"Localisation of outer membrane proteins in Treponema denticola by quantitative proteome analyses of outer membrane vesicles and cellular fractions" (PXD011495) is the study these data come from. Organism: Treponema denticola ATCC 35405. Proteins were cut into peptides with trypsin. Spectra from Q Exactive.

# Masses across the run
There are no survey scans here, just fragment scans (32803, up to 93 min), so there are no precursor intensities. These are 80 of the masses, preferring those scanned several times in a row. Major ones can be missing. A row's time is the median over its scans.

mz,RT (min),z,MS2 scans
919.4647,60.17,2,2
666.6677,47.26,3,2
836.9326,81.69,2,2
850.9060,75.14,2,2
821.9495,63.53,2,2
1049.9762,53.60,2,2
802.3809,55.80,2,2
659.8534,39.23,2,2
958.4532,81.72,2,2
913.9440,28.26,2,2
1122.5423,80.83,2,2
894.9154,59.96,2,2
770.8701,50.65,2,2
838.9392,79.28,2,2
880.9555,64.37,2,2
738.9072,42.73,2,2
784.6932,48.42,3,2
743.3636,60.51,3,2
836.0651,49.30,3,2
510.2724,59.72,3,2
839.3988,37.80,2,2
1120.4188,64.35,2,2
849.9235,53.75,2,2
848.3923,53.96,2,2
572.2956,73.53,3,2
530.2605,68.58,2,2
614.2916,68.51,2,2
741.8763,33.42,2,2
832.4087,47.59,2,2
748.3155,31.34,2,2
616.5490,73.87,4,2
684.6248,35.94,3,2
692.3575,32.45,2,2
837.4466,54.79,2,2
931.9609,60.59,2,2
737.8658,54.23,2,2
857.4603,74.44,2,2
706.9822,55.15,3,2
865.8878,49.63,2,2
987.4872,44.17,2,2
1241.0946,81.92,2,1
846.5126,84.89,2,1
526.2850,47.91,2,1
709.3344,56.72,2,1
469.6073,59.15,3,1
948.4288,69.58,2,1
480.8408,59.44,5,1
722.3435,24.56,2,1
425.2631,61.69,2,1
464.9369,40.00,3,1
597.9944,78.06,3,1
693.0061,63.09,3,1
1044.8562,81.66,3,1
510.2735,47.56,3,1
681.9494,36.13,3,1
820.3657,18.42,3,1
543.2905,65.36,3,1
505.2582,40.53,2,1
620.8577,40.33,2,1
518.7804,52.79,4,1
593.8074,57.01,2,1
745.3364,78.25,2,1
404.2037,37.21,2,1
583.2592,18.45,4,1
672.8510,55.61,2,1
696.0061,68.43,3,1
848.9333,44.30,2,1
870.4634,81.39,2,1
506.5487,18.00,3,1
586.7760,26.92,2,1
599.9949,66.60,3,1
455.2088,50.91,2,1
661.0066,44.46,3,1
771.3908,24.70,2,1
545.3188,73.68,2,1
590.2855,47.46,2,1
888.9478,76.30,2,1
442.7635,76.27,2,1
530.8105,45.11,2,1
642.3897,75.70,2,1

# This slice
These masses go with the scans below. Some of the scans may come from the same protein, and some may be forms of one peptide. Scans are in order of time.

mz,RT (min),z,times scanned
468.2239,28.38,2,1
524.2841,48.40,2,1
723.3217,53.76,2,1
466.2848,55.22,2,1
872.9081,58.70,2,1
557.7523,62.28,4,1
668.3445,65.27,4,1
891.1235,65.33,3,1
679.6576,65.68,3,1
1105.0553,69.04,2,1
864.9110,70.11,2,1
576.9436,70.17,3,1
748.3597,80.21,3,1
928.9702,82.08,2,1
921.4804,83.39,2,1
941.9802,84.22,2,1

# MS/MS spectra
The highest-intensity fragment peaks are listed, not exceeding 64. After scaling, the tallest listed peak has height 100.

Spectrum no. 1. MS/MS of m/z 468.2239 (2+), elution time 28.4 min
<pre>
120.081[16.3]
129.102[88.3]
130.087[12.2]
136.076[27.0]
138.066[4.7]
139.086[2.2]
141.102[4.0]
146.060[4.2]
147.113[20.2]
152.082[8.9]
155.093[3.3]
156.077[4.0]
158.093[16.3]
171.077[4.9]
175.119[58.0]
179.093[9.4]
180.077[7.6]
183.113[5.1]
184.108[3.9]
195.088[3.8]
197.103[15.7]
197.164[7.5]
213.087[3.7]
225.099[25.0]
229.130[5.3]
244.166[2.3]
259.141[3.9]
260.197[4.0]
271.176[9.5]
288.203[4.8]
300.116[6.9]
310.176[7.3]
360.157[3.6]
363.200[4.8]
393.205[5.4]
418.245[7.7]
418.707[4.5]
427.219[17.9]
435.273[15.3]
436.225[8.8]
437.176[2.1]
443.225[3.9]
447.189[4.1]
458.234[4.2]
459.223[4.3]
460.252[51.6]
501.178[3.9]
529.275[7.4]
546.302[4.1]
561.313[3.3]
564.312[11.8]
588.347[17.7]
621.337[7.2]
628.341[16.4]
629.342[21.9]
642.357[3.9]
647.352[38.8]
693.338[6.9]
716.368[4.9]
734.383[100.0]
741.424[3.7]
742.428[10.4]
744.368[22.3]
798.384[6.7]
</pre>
Suggested sequence: HSM(ox)EFLR (firm, 99%)
Protein: Asparagine--tRNA ligase (asnS, Q73P19)
Fragment ions: immonium F at 120.08 | y1-NH3 at 158.09 | y1 at 175.12 | a2 at 197.10 | b2 at 225.10 | y2-NH3 at 271.18 | y2 at 288.20 | y3-NH3 at 418.25 | y3 at 435.27 | precursor-CH4SO++ at 436.23 | b4-CH4SO at 437.18 | precursor-H2O++ at 459.22 | b4 at 501.18 | y4-H2O at 546.30 | y4 at 564.31 | y5-CH4SO at 647.35 | y5-H2O at 693.34 | y6-CH4SO at 734.38 | y6 at 798.38

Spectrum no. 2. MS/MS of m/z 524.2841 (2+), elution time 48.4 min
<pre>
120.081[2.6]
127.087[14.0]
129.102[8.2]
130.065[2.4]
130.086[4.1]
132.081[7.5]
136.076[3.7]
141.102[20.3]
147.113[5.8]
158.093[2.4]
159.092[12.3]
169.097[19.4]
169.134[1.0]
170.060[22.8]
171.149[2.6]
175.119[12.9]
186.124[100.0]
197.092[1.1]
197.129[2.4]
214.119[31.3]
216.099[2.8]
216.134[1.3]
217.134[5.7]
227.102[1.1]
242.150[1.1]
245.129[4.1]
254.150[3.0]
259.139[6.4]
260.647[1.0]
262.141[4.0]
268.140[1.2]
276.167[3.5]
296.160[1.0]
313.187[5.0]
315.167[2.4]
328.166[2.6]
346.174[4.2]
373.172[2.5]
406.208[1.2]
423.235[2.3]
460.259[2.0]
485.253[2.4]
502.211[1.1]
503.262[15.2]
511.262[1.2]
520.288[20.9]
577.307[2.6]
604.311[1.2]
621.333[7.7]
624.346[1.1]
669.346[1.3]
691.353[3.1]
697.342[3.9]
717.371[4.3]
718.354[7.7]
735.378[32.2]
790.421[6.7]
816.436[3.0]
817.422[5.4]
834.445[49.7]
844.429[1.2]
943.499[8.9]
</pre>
Suggested sequence: NVVNTPFTR (firm, 99%)
Protein: Asparagine--tRNA ligase (asnS, Q73P19)
Fragment ions: immonium F at 120.08 | y1-NH3 at 158.09 | y1 at 175.12 | a2 at 186.12 | b2-NH3 at 197.09 | b2 at 214.12 | internal NT at 216.10 | internal PF-CO at 217.13 | internal PF at 245.13 | y2-NH3 at 259.14 | y4++ at 260.65 | y2 at 276.17 | b3-NH3 at 296.16 | b3 at 313.19 | internal VNT at 315.17 | internal TPF-H2O at 328.17 | internal TPF at 346.17 | y3-NH3 at 406.21 | y3 at 423.24 | y4-NH3 at 503.26 | y4 at 520.29 | y5-NH3 at 604.31 | y5 at 621.33 | y6-H2O at 717.37 | y6-NH3 at 718.35 | y6 at 735.38 | y7-H2O at 816.44 | y7-NH3 at 817.42 | y7 at 834.45

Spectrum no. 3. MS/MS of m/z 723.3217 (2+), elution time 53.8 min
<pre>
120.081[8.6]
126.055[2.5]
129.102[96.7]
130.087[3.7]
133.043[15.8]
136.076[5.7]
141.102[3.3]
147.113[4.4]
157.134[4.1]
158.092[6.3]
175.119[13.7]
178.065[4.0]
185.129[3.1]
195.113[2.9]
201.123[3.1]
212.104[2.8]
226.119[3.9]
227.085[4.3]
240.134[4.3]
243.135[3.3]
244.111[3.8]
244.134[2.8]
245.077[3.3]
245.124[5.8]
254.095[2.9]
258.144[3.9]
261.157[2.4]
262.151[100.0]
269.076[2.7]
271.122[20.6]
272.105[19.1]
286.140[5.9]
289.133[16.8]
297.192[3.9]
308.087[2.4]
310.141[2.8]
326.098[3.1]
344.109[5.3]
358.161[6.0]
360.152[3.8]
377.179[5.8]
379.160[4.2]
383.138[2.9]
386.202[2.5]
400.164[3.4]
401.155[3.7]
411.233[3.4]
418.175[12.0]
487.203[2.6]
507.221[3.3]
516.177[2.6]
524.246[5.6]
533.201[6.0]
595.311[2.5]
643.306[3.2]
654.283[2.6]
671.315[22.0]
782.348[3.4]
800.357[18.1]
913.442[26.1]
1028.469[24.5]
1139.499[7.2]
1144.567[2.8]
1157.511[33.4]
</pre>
Suggested sequence: C(cam)KEDLEFFDSR (firm, 99%)
Protein: Asparagine--tRNA ligase (asnS, Q73P19)
Fragment ions: immonium F at 120.08 | a1 at 133.04 | y1-NH3 at 158.09 | y1 at 175.12 | internal KE-H2O at 240.13 | internal LE at 243.14 | internal ED at 245.08 | y2-NH3 at 245.12 | internal KE at 258.14 | y2 at 262.15 | b2-H2O at 271.12 | b2-NH3 at 272.11 | b2 at 289.13 | internal EDL at 358.16 | y3-NH3 at 360.15 | y3 at 377.18 | b6-H2O++ at 379.16 | b3-H2O at 400.16 | b3 at 418.18 | internal EDLE at 487.20 | y4-NH3 at 507.22 | b4-NH3 at 516.18 | y4 at 524.25 | b4 at 533.20 | y10++ at 643.31 | y5-NH3 at 654.28 | y5 at 671.32 | y6-H2O at 782.35 | y6 at 800.36 | y7 at 913.44 | y8 at 1028.47 | y9-H2O at 1139.50 | y9 at 1157.51

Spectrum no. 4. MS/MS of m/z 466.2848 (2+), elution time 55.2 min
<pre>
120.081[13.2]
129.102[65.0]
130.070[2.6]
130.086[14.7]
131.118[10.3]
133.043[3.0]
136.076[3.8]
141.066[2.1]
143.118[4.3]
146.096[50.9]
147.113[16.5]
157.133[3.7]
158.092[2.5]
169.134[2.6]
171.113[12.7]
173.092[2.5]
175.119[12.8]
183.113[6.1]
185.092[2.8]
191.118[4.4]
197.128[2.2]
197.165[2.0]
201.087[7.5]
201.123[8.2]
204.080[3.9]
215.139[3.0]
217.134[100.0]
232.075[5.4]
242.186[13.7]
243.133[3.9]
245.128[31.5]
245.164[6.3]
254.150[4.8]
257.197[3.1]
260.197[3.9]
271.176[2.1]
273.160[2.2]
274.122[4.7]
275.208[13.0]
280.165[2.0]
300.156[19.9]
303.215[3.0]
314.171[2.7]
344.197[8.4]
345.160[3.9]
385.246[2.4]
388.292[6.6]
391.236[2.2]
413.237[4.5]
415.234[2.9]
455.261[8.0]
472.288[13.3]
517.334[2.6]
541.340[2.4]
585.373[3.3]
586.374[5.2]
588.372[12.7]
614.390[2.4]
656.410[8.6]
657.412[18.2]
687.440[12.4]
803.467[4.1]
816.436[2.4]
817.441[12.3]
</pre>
Suggested sequence: no peptide assigned

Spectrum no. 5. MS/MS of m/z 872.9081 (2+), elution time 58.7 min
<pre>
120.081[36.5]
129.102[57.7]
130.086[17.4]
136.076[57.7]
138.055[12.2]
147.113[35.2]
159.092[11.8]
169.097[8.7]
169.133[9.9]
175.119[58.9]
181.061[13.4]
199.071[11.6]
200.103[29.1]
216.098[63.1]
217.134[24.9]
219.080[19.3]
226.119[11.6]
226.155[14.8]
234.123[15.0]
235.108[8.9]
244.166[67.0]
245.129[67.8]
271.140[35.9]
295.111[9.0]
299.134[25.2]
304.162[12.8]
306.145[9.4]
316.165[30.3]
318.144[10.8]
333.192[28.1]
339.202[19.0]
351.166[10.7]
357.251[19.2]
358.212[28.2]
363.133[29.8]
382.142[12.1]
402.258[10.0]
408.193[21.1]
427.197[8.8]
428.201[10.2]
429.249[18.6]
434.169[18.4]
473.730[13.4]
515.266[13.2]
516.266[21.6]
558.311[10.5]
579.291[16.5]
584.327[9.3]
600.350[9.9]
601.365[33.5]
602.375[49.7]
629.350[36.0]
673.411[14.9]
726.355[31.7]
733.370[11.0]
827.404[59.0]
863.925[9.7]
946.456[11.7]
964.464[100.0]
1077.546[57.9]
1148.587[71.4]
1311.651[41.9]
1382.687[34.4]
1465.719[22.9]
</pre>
Suggested sequence: SQM(ox)AYAIHTFFQER (firm, 99%)
Protein: Asparagine--tRNA ligase (asnS, Q73P19)
Fragment ions: immonium F at 120.08 | immonium Y at 136.08 | y1 at 175.12 | b2-NH3 at 199.07 | b2 at 216.10 | internal M(ox)A at 219.08 | internal AY at 235.11 | b3-CH4SO at 299.13 | y2 at 304.16 | internal AYA at 306.15 | b3 at 363.13 | internal M(ox)AY at 382.14 | b4 at 434.17 | y7-H2O++ at 473.73 | y4 at 579.29 | y5 at 726.36 | y6 at 827.40 | y7-H2O at 946.46 | y7 at 964.46 | y8 at 1077.55 | y9 at 1148.59 | y10 at 1311.65 | y11 at 1382.69 | y12-CH4SO at 1465.72

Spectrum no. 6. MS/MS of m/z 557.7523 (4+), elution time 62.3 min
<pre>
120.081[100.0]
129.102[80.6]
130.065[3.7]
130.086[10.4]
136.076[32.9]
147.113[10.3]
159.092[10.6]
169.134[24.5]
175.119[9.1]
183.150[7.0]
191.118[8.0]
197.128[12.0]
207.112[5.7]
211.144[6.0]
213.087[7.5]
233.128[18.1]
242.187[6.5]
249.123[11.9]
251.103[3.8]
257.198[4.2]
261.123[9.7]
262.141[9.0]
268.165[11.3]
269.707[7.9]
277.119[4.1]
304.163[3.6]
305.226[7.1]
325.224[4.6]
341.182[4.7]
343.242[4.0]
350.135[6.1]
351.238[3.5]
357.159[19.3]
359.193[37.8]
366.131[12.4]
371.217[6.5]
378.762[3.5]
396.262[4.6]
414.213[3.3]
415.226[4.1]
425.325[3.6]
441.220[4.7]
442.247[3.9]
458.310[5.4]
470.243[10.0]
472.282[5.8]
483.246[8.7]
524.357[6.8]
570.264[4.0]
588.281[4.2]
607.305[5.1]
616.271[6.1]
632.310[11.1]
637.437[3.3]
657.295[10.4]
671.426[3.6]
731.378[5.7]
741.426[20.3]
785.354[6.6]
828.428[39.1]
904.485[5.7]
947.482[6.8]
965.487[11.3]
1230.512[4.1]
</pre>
Suggested sequence: FEFKPYWGC(cam)DLQSEHER (firm, 99%)
Protein: Asparagine--tRNA ligase (asnS, Q73P19)
Fragment ions: immonium F at 120.08 | immonium Y at 136.08 | immonium W at 159.09 | y1 at 175.12 | a2 at 249.12 | b2 at 277.12 | y2 at 304.16 | y3 at 441.22 | y4 at 570.26 | b5-NH3 at 632.31 | y5 at 657.30 | y6 at 785.35 | y10 at 1230.51
Probably mixed in: LKKPVAFSDYIHPVC(cam)LPDK, 4+, precursor 557.55. Ions: y1 at 147.11 | b2 at 242.19 | y2 at 262.14 | y3 at 359.19 | b6 at 637.44 | y6 at 731.38 | y7 at 828.43 | y8 at 965.49

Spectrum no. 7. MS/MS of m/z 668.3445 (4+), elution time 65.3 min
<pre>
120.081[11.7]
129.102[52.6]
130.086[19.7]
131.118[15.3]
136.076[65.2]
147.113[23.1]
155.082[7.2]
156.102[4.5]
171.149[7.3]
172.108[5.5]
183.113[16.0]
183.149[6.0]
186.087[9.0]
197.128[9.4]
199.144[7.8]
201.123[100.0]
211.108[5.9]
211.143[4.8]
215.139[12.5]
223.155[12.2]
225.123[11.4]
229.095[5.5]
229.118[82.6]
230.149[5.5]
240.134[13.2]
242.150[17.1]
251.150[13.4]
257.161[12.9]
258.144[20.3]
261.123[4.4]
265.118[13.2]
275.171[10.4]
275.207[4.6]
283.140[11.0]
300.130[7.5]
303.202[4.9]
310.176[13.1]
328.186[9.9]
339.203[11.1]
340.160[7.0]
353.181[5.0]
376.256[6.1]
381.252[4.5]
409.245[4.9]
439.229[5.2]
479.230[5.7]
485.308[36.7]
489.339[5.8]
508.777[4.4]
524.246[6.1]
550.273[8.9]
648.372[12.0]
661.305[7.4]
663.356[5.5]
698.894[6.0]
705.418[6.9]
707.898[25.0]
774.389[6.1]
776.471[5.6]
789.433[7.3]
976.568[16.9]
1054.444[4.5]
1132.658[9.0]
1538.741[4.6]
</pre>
Suggested sequence: VELQANNIHIFGDADQEKYPLQK (good, 90%)
Protein: Asparagine--tRNA ligase (asnS, Q73P19)
Fragment ions: immonium F at 120.08 | y1-H2O at 129.10 | y1-NH3 at 130.09 | immonium Y at 136.08 | y1 at 147.11 | internal PL-CO at 183.15 | internal AN at 186.09 | a2 at 201.12 | b2-H2O at 211.11 | internal PL at 211.14 | internal IH-CO at 223.16 | internal NN at 229.10 | b2 at 229.12 | internal LQ at 242.15 | internal IH at 251.15 | y2-H2O at 257.16 | y2-NH3 at 258.14 | internal YP at 261.12 | y2 at 275.17 | internal ANN at 300.13 | internal PLQ at 339.20 | y4 at 485.31 | y8-NH3++ at 508.78 | y5 at 648.37 | y6 at 776.47 | y13 at 1538.74

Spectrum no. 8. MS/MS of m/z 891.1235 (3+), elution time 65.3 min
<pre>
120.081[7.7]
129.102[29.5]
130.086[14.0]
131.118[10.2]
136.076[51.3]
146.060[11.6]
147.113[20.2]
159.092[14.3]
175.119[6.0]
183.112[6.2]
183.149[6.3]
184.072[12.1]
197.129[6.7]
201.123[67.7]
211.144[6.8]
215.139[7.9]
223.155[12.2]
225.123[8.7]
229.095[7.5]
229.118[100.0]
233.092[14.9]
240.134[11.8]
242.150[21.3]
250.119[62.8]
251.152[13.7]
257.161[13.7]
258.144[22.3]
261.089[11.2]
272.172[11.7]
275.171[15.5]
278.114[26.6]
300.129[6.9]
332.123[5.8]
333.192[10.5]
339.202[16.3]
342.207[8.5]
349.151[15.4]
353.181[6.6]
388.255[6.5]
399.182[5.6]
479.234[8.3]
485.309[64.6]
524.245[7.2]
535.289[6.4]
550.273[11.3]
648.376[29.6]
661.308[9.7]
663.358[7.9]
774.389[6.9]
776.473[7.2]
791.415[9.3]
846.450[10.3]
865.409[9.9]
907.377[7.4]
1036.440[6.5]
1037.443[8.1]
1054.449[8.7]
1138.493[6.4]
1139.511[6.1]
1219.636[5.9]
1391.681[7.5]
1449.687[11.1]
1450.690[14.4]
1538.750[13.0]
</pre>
Suggested sequence: VELQANNIHIFGDADQEKYPLQK at M+1 (firm, 98%)
Protein: Asparagine--tRNA ligase (asnS, Q73P19)
Fragment ions: immonium F at 120.08 | y1-H2O at 129.10 | y1-NH3 at 130.09 | immonium Y at 136.08 | y1 at 147.11 | internal PL-CO at 183.15 | a2 at 201.12 | internal PL at 211.14 | internal IH-CO at 223.16 | internal NN at 229.10 | b2 at 229.12 | internal LQ at 242.15 | internal IH at 251.15 | y2-H2O at 257.16 | y2-NH3 at 258.14 | y2 at 275.17 | internal ANN at 300.13 | internal PLQ at 339.20 | y3 at 388.26 | internal NNIH at 479.23 | y4 at 485.31 | y5 at 648.38 | y6 at 776.47 | y10 at 1219.64 | y12 at 1391.68 | y13 at 1538.75

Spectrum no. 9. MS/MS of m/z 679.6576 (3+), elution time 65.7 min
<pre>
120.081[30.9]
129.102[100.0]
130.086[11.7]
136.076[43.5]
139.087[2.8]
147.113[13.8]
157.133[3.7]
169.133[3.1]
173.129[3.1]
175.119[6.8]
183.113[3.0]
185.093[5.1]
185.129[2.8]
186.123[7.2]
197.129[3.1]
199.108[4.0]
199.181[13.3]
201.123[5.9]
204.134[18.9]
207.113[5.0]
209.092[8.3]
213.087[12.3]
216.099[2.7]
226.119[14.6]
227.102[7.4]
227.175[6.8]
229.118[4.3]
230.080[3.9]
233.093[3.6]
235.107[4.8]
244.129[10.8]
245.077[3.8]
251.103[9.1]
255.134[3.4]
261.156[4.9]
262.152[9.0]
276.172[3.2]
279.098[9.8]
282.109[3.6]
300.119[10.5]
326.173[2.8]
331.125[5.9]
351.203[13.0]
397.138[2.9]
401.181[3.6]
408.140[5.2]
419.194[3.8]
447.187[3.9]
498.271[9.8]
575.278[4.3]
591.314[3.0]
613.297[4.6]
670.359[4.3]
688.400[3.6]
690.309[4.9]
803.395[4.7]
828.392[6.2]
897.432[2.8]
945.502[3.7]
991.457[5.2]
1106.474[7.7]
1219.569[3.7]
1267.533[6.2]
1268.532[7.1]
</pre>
Suggested sequence: KDPDSFKIDYSQDFFGK (firm, 99%)
Protein: Asparagine--tRNA ligase (asnS, Q73P19)
Fragment ions: immonium F at 120.08 | y1-H2O at 129.10 | y1-NH3 at 130.09 | immonium Y at 136.08 | y1 at 147.11 | y2-H2O at 186.12 | y2 at 204.13 | b2-H2O at 226.12 | b2-NH3 at 227.10 | b2 at 244.13 | internal PDS-H2O at 282.11 | internal PDS at 300.12 | internal SQD at 331.13 | y3 at 351.20 | internal PDSF at 447.19 | y4 at 498.27 | y5 at 613.30 | b6 at 690.31 | y7 at 828.39 | y15++ at 897.43 | y8 at 991.46 | y9 at 1106.47 | y10 at 1219.57

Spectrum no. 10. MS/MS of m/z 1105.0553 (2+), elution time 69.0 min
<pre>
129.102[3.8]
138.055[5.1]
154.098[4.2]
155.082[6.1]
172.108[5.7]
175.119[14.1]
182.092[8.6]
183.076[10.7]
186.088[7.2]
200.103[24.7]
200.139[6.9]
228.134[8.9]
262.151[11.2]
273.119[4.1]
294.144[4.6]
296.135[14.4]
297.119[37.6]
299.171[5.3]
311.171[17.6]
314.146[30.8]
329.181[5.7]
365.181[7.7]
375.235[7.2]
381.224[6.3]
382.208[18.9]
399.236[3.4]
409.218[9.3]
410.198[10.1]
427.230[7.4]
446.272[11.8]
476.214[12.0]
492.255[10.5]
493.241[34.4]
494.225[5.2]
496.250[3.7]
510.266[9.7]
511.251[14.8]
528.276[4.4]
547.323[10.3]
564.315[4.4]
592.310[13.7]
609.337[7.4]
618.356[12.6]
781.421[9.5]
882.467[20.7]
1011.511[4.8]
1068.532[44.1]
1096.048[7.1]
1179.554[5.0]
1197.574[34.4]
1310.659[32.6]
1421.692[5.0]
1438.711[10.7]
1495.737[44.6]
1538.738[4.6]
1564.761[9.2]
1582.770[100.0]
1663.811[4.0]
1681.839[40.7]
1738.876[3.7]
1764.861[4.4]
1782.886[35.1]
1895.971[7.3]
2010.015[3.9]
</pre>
Suggested sequence: QANLTVSGQLEGETYATALSR (firm, 99%)
Protein: Asparagine--tRNA ligase (asnS, Q73P19)
Fragment ions: a2 at 172.11 | y1 at 175.12 | b2-H2O at 182.09 | b2-NH3 at 183.08 | internal AN at 186.09 | b2 at 200.10 | internal NL-CO at 200.14 | internal NL at 228.13 | y2 at 262.15 | internal SGQ at 273.12 | b3-H2O at 296.14 | b3-NH3 at 297.12 | internal ANL at 299.17 | internal NLT-H2O at 311.17 | b3 at 314.15 | internal NLT at 329.18 | y3 at 375.24 | a4 at 399.24 | b4-H2O at 409.22 | b4-NH3 at 410.20 | b4 at 427.23 | y4 at 446.27 | b5-H2O at 510.27 | b5-NH3 at 511.25 | b5 at 528.28 | y5 at 547.32 | b6-H2O at 609.34 | y6 at 618.36 | y7 at 781.42 | y8 at 882.47 | y9 at 1011.51 | y10 at 1068.53 | precursor-H2O++ at 1096.05 | y11-H2O at 1179.55 | y11 at 1197.57 | y12 at 1310.66 | y13-NH3 at 1421.69 | y13 at 1438.71 | y14 at 1495.74 | y15-H2O at 1564.76 | y15 at 1582.77 | y16 at 1681.84 | y17-H2O at 1764.86 | y17 at 1782.89 | y18 at 1895.97 | y19 at 2010.02

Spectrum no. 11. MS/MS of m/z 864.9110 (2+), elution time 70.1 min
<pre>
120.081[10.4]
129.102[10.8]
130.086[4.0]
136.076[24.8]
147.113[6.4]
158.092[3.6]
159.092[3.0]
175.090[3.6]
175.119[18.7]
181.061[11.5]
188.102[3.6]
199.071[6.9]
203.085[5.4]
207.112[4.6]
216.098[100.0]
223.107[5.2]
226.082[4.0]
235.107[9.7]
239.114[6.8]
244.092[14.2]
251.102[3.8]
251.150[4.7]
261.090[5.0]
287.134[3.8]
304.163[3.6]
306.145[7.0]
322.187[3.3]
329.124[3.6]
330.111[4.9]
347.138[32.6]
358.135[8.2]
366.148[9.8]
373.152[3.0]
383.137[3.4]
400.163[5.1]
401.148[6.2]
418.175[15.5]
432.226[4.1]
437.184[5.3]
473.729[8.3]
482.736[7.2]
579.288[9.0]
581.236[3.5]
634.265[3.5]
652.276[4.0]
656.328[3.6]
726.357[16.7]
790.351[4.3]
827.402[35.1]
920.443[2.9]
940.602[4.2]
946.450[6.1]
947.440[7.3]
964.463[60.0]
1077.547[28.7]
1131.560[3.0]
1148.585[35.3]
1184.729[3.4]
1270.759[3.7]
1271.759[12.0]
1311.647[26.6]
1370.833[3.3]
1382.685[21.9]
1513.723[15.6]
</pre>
Compared with scan 5, this peptide measures about 15.99 Da lighter. Shared peaks include that scan's y4, y5, y6, y7, y8, y9, y10 and y11. Shifted by that mass: that scan's b3 to 347.14, b4 to 418.18.
Suggested sequence: SQMAYAIHTFFQER (firm, 99%)
Protein: Asparagine--tRNA ligase (asnS, Q73P19)
Fragment ions: immonium F at 120.08 | immonium Y at 136.08 | y1-NH3 at 158.09 | internal MA-CO at 175.09 | y1 at 175.12 | a2 at 188.10 | b2-NH3 at 199.07 | internal MA at 203.09 | internal AY-CO at 207.11 | b2 at 216.10 | internal AY at 235.11 | internal HT at 239.11 | internal IH at 251.15 | y2-NH3 at 287.13 | y2 at 304.16 | internal AYA at 306.15 | internal AIH at 322.19 | b3-H2O at 329.12 | b3-NH3 at 330.11 | b3 at 347.14 | internal MAY at 366.15 | b4-H2O at 400.16 | b4-NH3 at 401.15 | b4 at 418.18 | internal MAYA at 437.18 | y7-H2O++ at 473.73 | y7++ at 482.74 | y4 at 579.29 | b5 at 581.24 | b6-H2O at 634.27 | b6 at 652.28 | y10++ at 656.33 | y5 at 726.36 | y6 at 827.40 | y7-H2O at 946.45 | y7-NH3 at 947.44 | y7 at 964.46 | y8 at 1077.55 | y9-NH3 at 1131.56 | y9 at 1148.59 | y10 at 1311.65 | y11 at 1382.69 | y12 at 1513.72

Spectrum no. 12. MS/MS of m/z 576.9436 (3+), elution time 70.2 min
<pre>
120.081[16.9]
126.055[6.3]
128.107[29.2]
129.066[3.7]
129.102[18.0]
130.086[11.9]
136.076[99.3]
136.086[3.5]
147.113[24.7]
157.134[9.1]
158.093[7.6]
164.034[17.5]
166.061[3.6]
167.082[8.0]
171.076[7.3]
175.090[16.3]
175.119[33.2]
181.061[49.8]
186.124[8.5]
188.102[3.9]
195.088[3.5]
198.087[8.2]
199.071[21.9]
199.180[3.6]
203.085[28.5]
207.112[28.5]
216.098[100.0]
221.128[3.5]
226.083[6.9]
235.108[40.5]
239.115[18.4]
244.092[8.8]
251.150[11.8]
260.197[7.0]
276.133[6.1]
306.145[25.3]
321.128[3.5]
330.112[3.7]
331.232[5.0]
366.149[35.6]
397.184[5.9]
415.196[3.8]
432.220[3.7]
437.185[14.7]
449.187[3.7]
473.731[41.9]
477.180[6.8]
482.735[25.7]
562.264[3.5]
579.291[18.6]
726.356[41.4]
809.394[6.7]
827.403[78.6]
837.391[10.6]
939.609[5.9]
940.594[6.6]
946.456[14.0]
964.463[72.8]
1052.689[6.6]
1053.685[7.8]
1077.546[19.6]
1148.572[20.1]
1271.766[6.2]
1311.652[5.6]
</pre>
The same neutral mass as scan 11, in a different charge state and at about the same time. Shared peaks include that scan's y1, y4, y5, y6, y7, y7++, y8 and y10.
Suggested sequence: SQMAYAIHTFFQER (firm, 99%)
Protein: Asparagine--tRNA ligase (asnS, Q73P19)
Fragment ions: immonium F at 120.08 | immonium Y at 136.08 | y1-NH3 at 158.09 | internal MA-CO at 175.09 | y1 at 175.12 | a2 at 188.10 | b2-H2O at 198.09 | b2-NH3 at 199.07 | internal MA at 203.09 | internal AY-CO at 207.11 | b2 at 216.10 | internal AY at 235.11 | internal HT at 239.12 | internal IH at 251.15 | internal FQ at 276.13 | internal AYA at 306.15 | b3-NH3 at 330.11 | internal MAY at 366.15 | y3-NH3 at 415.20 | y3 at 432.22 | internal MAYA at 437.19 | y7-H2O++ at 473.73 | y7++ at 482.74 | y4-NH3 at 562.26 | y4 at 579.29 | y5 at 726.36 | y6-H2O at 809.39 | y6 at 827.40 | y7-H2O at 946.46 | y7 at 964.46 | y8 at 1077.55 | y10 at 1311.65

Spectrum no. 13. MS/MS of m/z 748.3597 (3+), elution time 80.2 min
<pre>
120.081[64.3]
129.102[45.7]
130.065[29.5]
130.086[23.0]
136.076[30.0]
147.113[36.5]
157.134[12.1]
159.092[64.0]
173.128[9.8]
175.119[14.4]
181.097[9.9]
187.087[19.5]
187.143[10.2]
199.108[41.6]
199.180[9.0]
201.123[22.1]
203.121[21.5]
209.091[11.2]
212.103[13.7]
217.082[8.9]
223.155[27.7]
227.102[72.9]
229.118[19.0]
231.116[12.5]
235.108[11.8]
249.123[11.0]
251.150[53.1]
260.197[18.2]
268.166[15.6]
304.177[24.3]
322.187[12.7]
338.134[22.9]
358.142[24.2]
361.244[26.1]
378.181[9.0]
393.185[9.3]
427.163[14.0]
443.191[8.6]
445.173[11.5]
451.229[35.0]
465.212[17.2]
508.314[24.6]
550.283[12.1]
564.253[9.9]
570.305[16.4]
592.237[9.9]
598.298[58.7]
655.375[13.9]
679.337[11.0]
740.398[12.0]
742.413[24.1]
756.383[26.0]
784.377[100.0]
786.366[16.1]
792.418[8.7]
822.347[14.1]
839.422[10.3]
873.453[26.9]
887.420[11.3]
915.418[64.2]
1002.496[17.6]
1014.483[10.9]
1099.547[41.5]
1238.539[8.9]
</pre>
Suggested sequence: HLAEFWMVEPEMSFFTIK at M+1 (firm, 99%)
Protein: Asparagine--tRNA ligase (asnS, Q73P19)
Fragment ions: immonium F at 120.08 | y1-H2O at 129.10 | y1-NH3 at 130.09 | y1 at 147.11 | immonium W at 159.09 | internal EP-CO at 199.11 | internal VE-CO at 201.12 | internal MV-CO at 203.12 | internal EP-H2O at 209.09 | a2 at 223.16 | internal EP at 227.10 | internal VE at 229.12 | internal MV at 231.12 | internal SF at 235.11 | internal FT at 249.12 | b2 at 251.15 | y2 at 260.20 | b3-H2O at 304.18 | b3 at 322.19 | internal PEM at 358.14 | y3 at 361.24 | internal PEMS at 445.17 | b4 at 451.23 | y4 at 508.31 | y9++ at 550.28 | a5 at 570.31 | b5 at 598.30 | y5 at 655.38 | y6 at 742.41 | a6 at 756.38 | b6 at 784.38 | y7 at 873.45 | y14-H2O++ at 887.42 | b7 at 915.42 | y8 at 1002.50 | b8 at 1014.48 | y9 at 1099.55

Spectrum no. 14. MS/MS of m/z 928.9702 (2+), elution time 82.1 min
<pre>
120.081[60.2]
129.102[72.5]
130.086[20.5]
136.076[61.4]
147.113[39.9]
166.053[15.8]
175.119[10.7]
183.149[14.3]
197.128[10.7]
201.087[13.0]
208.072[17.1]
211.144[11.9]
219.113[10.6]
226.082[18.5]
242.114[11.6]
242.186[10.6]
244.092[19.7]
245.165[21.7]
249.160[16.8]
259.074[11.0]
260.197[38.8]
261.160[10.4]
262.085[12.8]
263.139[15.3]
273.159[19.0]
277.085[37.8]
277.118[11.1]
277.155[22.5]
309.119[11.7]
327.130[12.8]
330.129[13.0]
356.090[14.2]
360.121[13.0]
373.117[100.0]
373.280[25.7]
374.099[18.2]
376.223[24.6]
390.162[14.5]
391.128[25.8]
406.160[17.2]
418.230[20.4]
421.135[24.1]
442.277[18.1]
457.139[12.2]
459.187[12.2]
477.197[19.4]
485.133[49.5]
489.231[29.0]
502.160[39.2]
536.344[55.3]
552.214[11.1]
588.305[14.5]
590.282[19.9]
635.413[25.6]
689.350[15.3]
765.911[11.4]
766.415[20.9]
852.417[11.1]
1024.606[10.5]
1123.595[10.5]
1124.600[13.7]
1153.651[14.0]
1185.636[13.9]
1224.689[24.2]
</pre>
Suggested sequence: ENM(ox)ELAEEFIVYLLK (firm, 99%)
Protein: Asparagine--tRNA ligase (asnS, Q73P19)
Fragment ions: immonium F at 120.08 | y1-H2O at 129.10 | y1-NH3 at 130.09 | immonium Y at 136.08 | y1 at 147.11 | internal AE at 201.09 | b2-H2O at 226.08 | y2-H2O at 242.19 | b2 at 244.09 | internal YL-CO at 249.16 | internal M(ox)E-H2O at 259.07 | y2 at 260.20 | internal FI at 261.16 | internal NM(ox) at 262.09 | internal VY at 263.14 | internal M(ox)E at 277.09 | internal EF at 277.12 | internal YL at 277.16 | b3-CH4SO at 327.13 | internal AEE at 330.13 | b3-H2O at 373.12 | y3 at 373.28 | b3-NH3 at 374.10 | internal IVY at 376.22 | b3 at 391.13 | internal EEF at 406.16 | internal AEEF at 477.20 | b4-H2O at 502.16 | y4 at 536.34 | y5 at 635.41 | y8 at 1024.61 | y9 at 1153.65 | y10 at 1224.69

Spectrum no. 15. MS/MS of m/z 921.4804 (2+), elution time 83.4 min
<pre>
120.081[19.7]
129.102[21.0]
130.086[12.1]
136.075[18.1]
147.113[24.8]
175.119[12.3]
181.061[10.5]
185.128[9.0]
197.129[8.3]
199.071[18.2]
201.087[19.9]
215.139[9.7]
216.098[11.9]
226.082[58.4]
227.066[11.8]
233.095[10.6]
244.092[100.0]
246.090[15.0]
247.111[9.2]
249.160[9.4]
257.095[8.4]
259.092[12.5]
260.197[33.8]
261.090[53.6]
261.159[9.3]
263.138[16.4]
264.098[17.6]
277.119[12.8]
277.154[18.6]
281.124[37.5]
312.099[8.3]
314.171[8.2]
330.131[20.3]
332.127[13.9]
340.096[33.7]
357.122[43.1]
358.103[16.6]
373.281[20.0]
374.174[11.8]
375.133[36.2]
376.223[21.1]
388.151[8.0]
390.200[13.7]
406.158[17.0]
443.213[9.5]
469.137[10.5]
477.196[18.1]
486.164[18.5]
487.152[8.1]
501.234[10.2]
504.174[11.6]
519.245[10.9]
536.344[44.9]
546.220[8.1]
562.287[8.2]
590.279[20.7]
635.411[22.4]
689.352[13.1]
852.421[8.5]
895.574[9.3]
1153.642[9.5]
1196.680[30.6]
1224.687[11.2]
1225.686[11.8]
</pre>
Suggested sequence: ENMELAEEFIVYLLK at M+1 (good, 90%)
Protein: Asparagine--tRNA ligase (asnS, Q73P19)
Fragment ions: immonium F at 120.08 | y1-H2O at 129.10 | y1-NH3 at 130.09 | immonium Y at 136.08 | y1 at 147.11 | internal LA at 185.13 | internal AE at 201.09 | a2 at 216.10 | b2-H2O at 226.08 | b2-NH3 at 227.07 | internal ME-CO at 233.10 | b2 at 244.09 | internal NM at 246.09 | internal YL-CO at 249.16 | internal EE at 259.09 | y2 at 260.20 | internal ME at 261.09 | internal FI at 261.16 | internal VY at 263.14 | internal EF at 277.12 | internal YL at 277.15 | internal ELA at 314.17 | internal AEE at 330.13 | b3-H2O at 357.12 | b3-NH3 at 358.10 | y3 at 373.28 | internal MEL at 374.17 | b3 at 375.13 | internal IVY at 376.22 | internal EEF-H2O at 388.15 | internal EFI at 390.20 | internal EEF at 406.16 | internal ELAE at 443.21 | internal AEEF at 477.20 | b4-H2O at 486.16 | b4-NH3 at 487.15 | b4 at 504.17 | internal EEFI at 519.25 | y4 at 536.34 | y5 at 635.41 | y9 at 1153.64 | y10 at 1224.69 | y10 isotope at 1225.69

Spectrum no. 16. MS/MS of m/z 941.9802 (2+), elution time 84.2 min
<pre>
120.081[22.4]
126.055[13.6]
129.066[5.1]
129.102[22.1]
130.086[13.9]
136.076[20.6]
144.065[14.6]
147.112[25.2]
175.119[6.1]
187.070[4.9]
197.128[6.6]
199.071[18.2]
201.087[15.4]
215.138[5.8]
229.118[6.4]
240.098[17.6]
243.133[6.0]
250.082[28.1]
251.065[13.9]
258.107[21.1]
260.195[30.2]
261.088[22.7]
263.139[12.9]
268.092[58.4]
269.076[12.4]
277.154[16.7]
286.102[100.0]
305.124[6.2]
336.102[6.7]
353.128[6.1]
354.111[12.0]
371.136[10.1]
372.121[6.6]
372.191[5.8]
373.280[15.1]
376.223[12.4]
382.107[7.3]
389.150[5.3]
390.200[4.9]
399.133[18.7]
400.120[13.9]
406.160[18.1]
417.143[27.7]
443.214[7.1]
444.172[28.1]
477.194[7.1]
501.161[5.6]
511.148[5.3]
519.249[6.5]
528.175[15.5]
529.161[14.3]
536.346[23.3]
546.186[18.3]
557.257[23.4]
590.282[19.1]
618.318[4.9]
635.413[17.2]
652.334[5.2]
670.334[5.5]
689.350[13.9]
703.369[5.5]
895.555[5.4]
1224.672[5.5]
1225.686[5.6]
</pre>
Against scan 14, the neutral mass is about 26.02 Da heavier. Recurring here: that scan's y1, y2, y3, y4, y5 and y10. Shifted by that mass: scan 14's b3 to 417.14.
Suggested sequence: (ac)-ENMELAEEFIVYLLK (fair, 70%)
Protein: Asparagine--tRNA ligase (asnS, Q73P19), if the peptide is right
Fragment ions: immonium F at 120.08 | y1-H2O at 129.10 | y1-NH3 at 130.09 | immonium Y at 136.08 | a1 at 144.07 | y1 at 147.11 | internal AE at 201.09 | internal EL-CO at 215.14 | internal EL at 243.13 | a2 at 258.11 | y2 at 260.20 | internal ME at 261.09 | internal VY at 263.14 | b2-H2O at 268.09 | b2-NH3 at 269.08 | internal YL at 277.15 | b2 at 286.10 | internal EFI-H2O at 372.19 | y3 at 373.28 | internal IVY at 376.22 | a3 at 389.15 | internal EFI at 390.20 | b3-H2O at 399.13 | b3-NH3 at 400.12 | internal EEF at 406.16 | b3 at 417.14 | internal ELAE at 443.21 | internal AEEF at 477.19 | b4-H2O at 528.18 | b4-NH3 at 529.16 | y4 at 536.35 | b4 at 546.19 | y5 at 635.41 | y7 at 895.56 | y10 at 1224.67

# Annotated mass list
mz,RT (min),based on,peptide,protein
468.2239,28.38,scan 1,HSM(ox)EFLR,asnS
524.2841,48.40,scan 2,NVVNTPFTR,asnS
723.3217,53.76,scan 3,C(cam)KEDLEFFDSR,asnS
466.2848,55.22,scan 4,unlabelled,-
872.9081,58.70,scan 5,SQM(ox)AYAIHTFFQER,asnS
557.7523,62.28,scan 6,FEFKPYWGC(cam)DLQSEHER,asnS
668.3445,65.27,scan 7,VELQANNIHIFGDADQEKYPLQK,asnS
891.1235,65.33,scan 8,VELQANNIHIFGDADQEKYPLQK at M+1,asnS
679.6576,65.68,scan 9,KDPDSFKIDYSQDFFGK,asnS
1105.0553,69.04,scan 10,QANLTVSGQLEGETYATALSR,asnS
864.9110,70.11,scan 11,SQMAYAIHTFFQER,asnS
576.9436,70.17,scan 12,SQMAYAIHTFFQER,asnS
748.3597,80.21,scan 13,HLAEFWMVEPEMSFFTIK at M+1,asnS
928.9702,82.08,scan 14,ENM(ox)ELAEEFIVYLLK,asnS
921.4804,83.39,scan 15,ENMELAEEFIVYLLK at M+1,asnS
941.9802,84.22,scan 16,(ac)-ENMELAEEFIVYLLK (uncertain),"asnS, if the peptide is right"

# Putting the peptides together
- Scans 1, 2, 3, 5, 6, 7, 8, 9, 10, 11, 12, 13, 14 and 15: 10 peptides of Asparagine--tRNA ligase (asnS, Q73P19). These scans cover residues 90-112, 115-121, 141-154, 195-232, 250-282, 288-298, 309-317 and 334-350 of its 473 residues. Scan 16 may belong here too.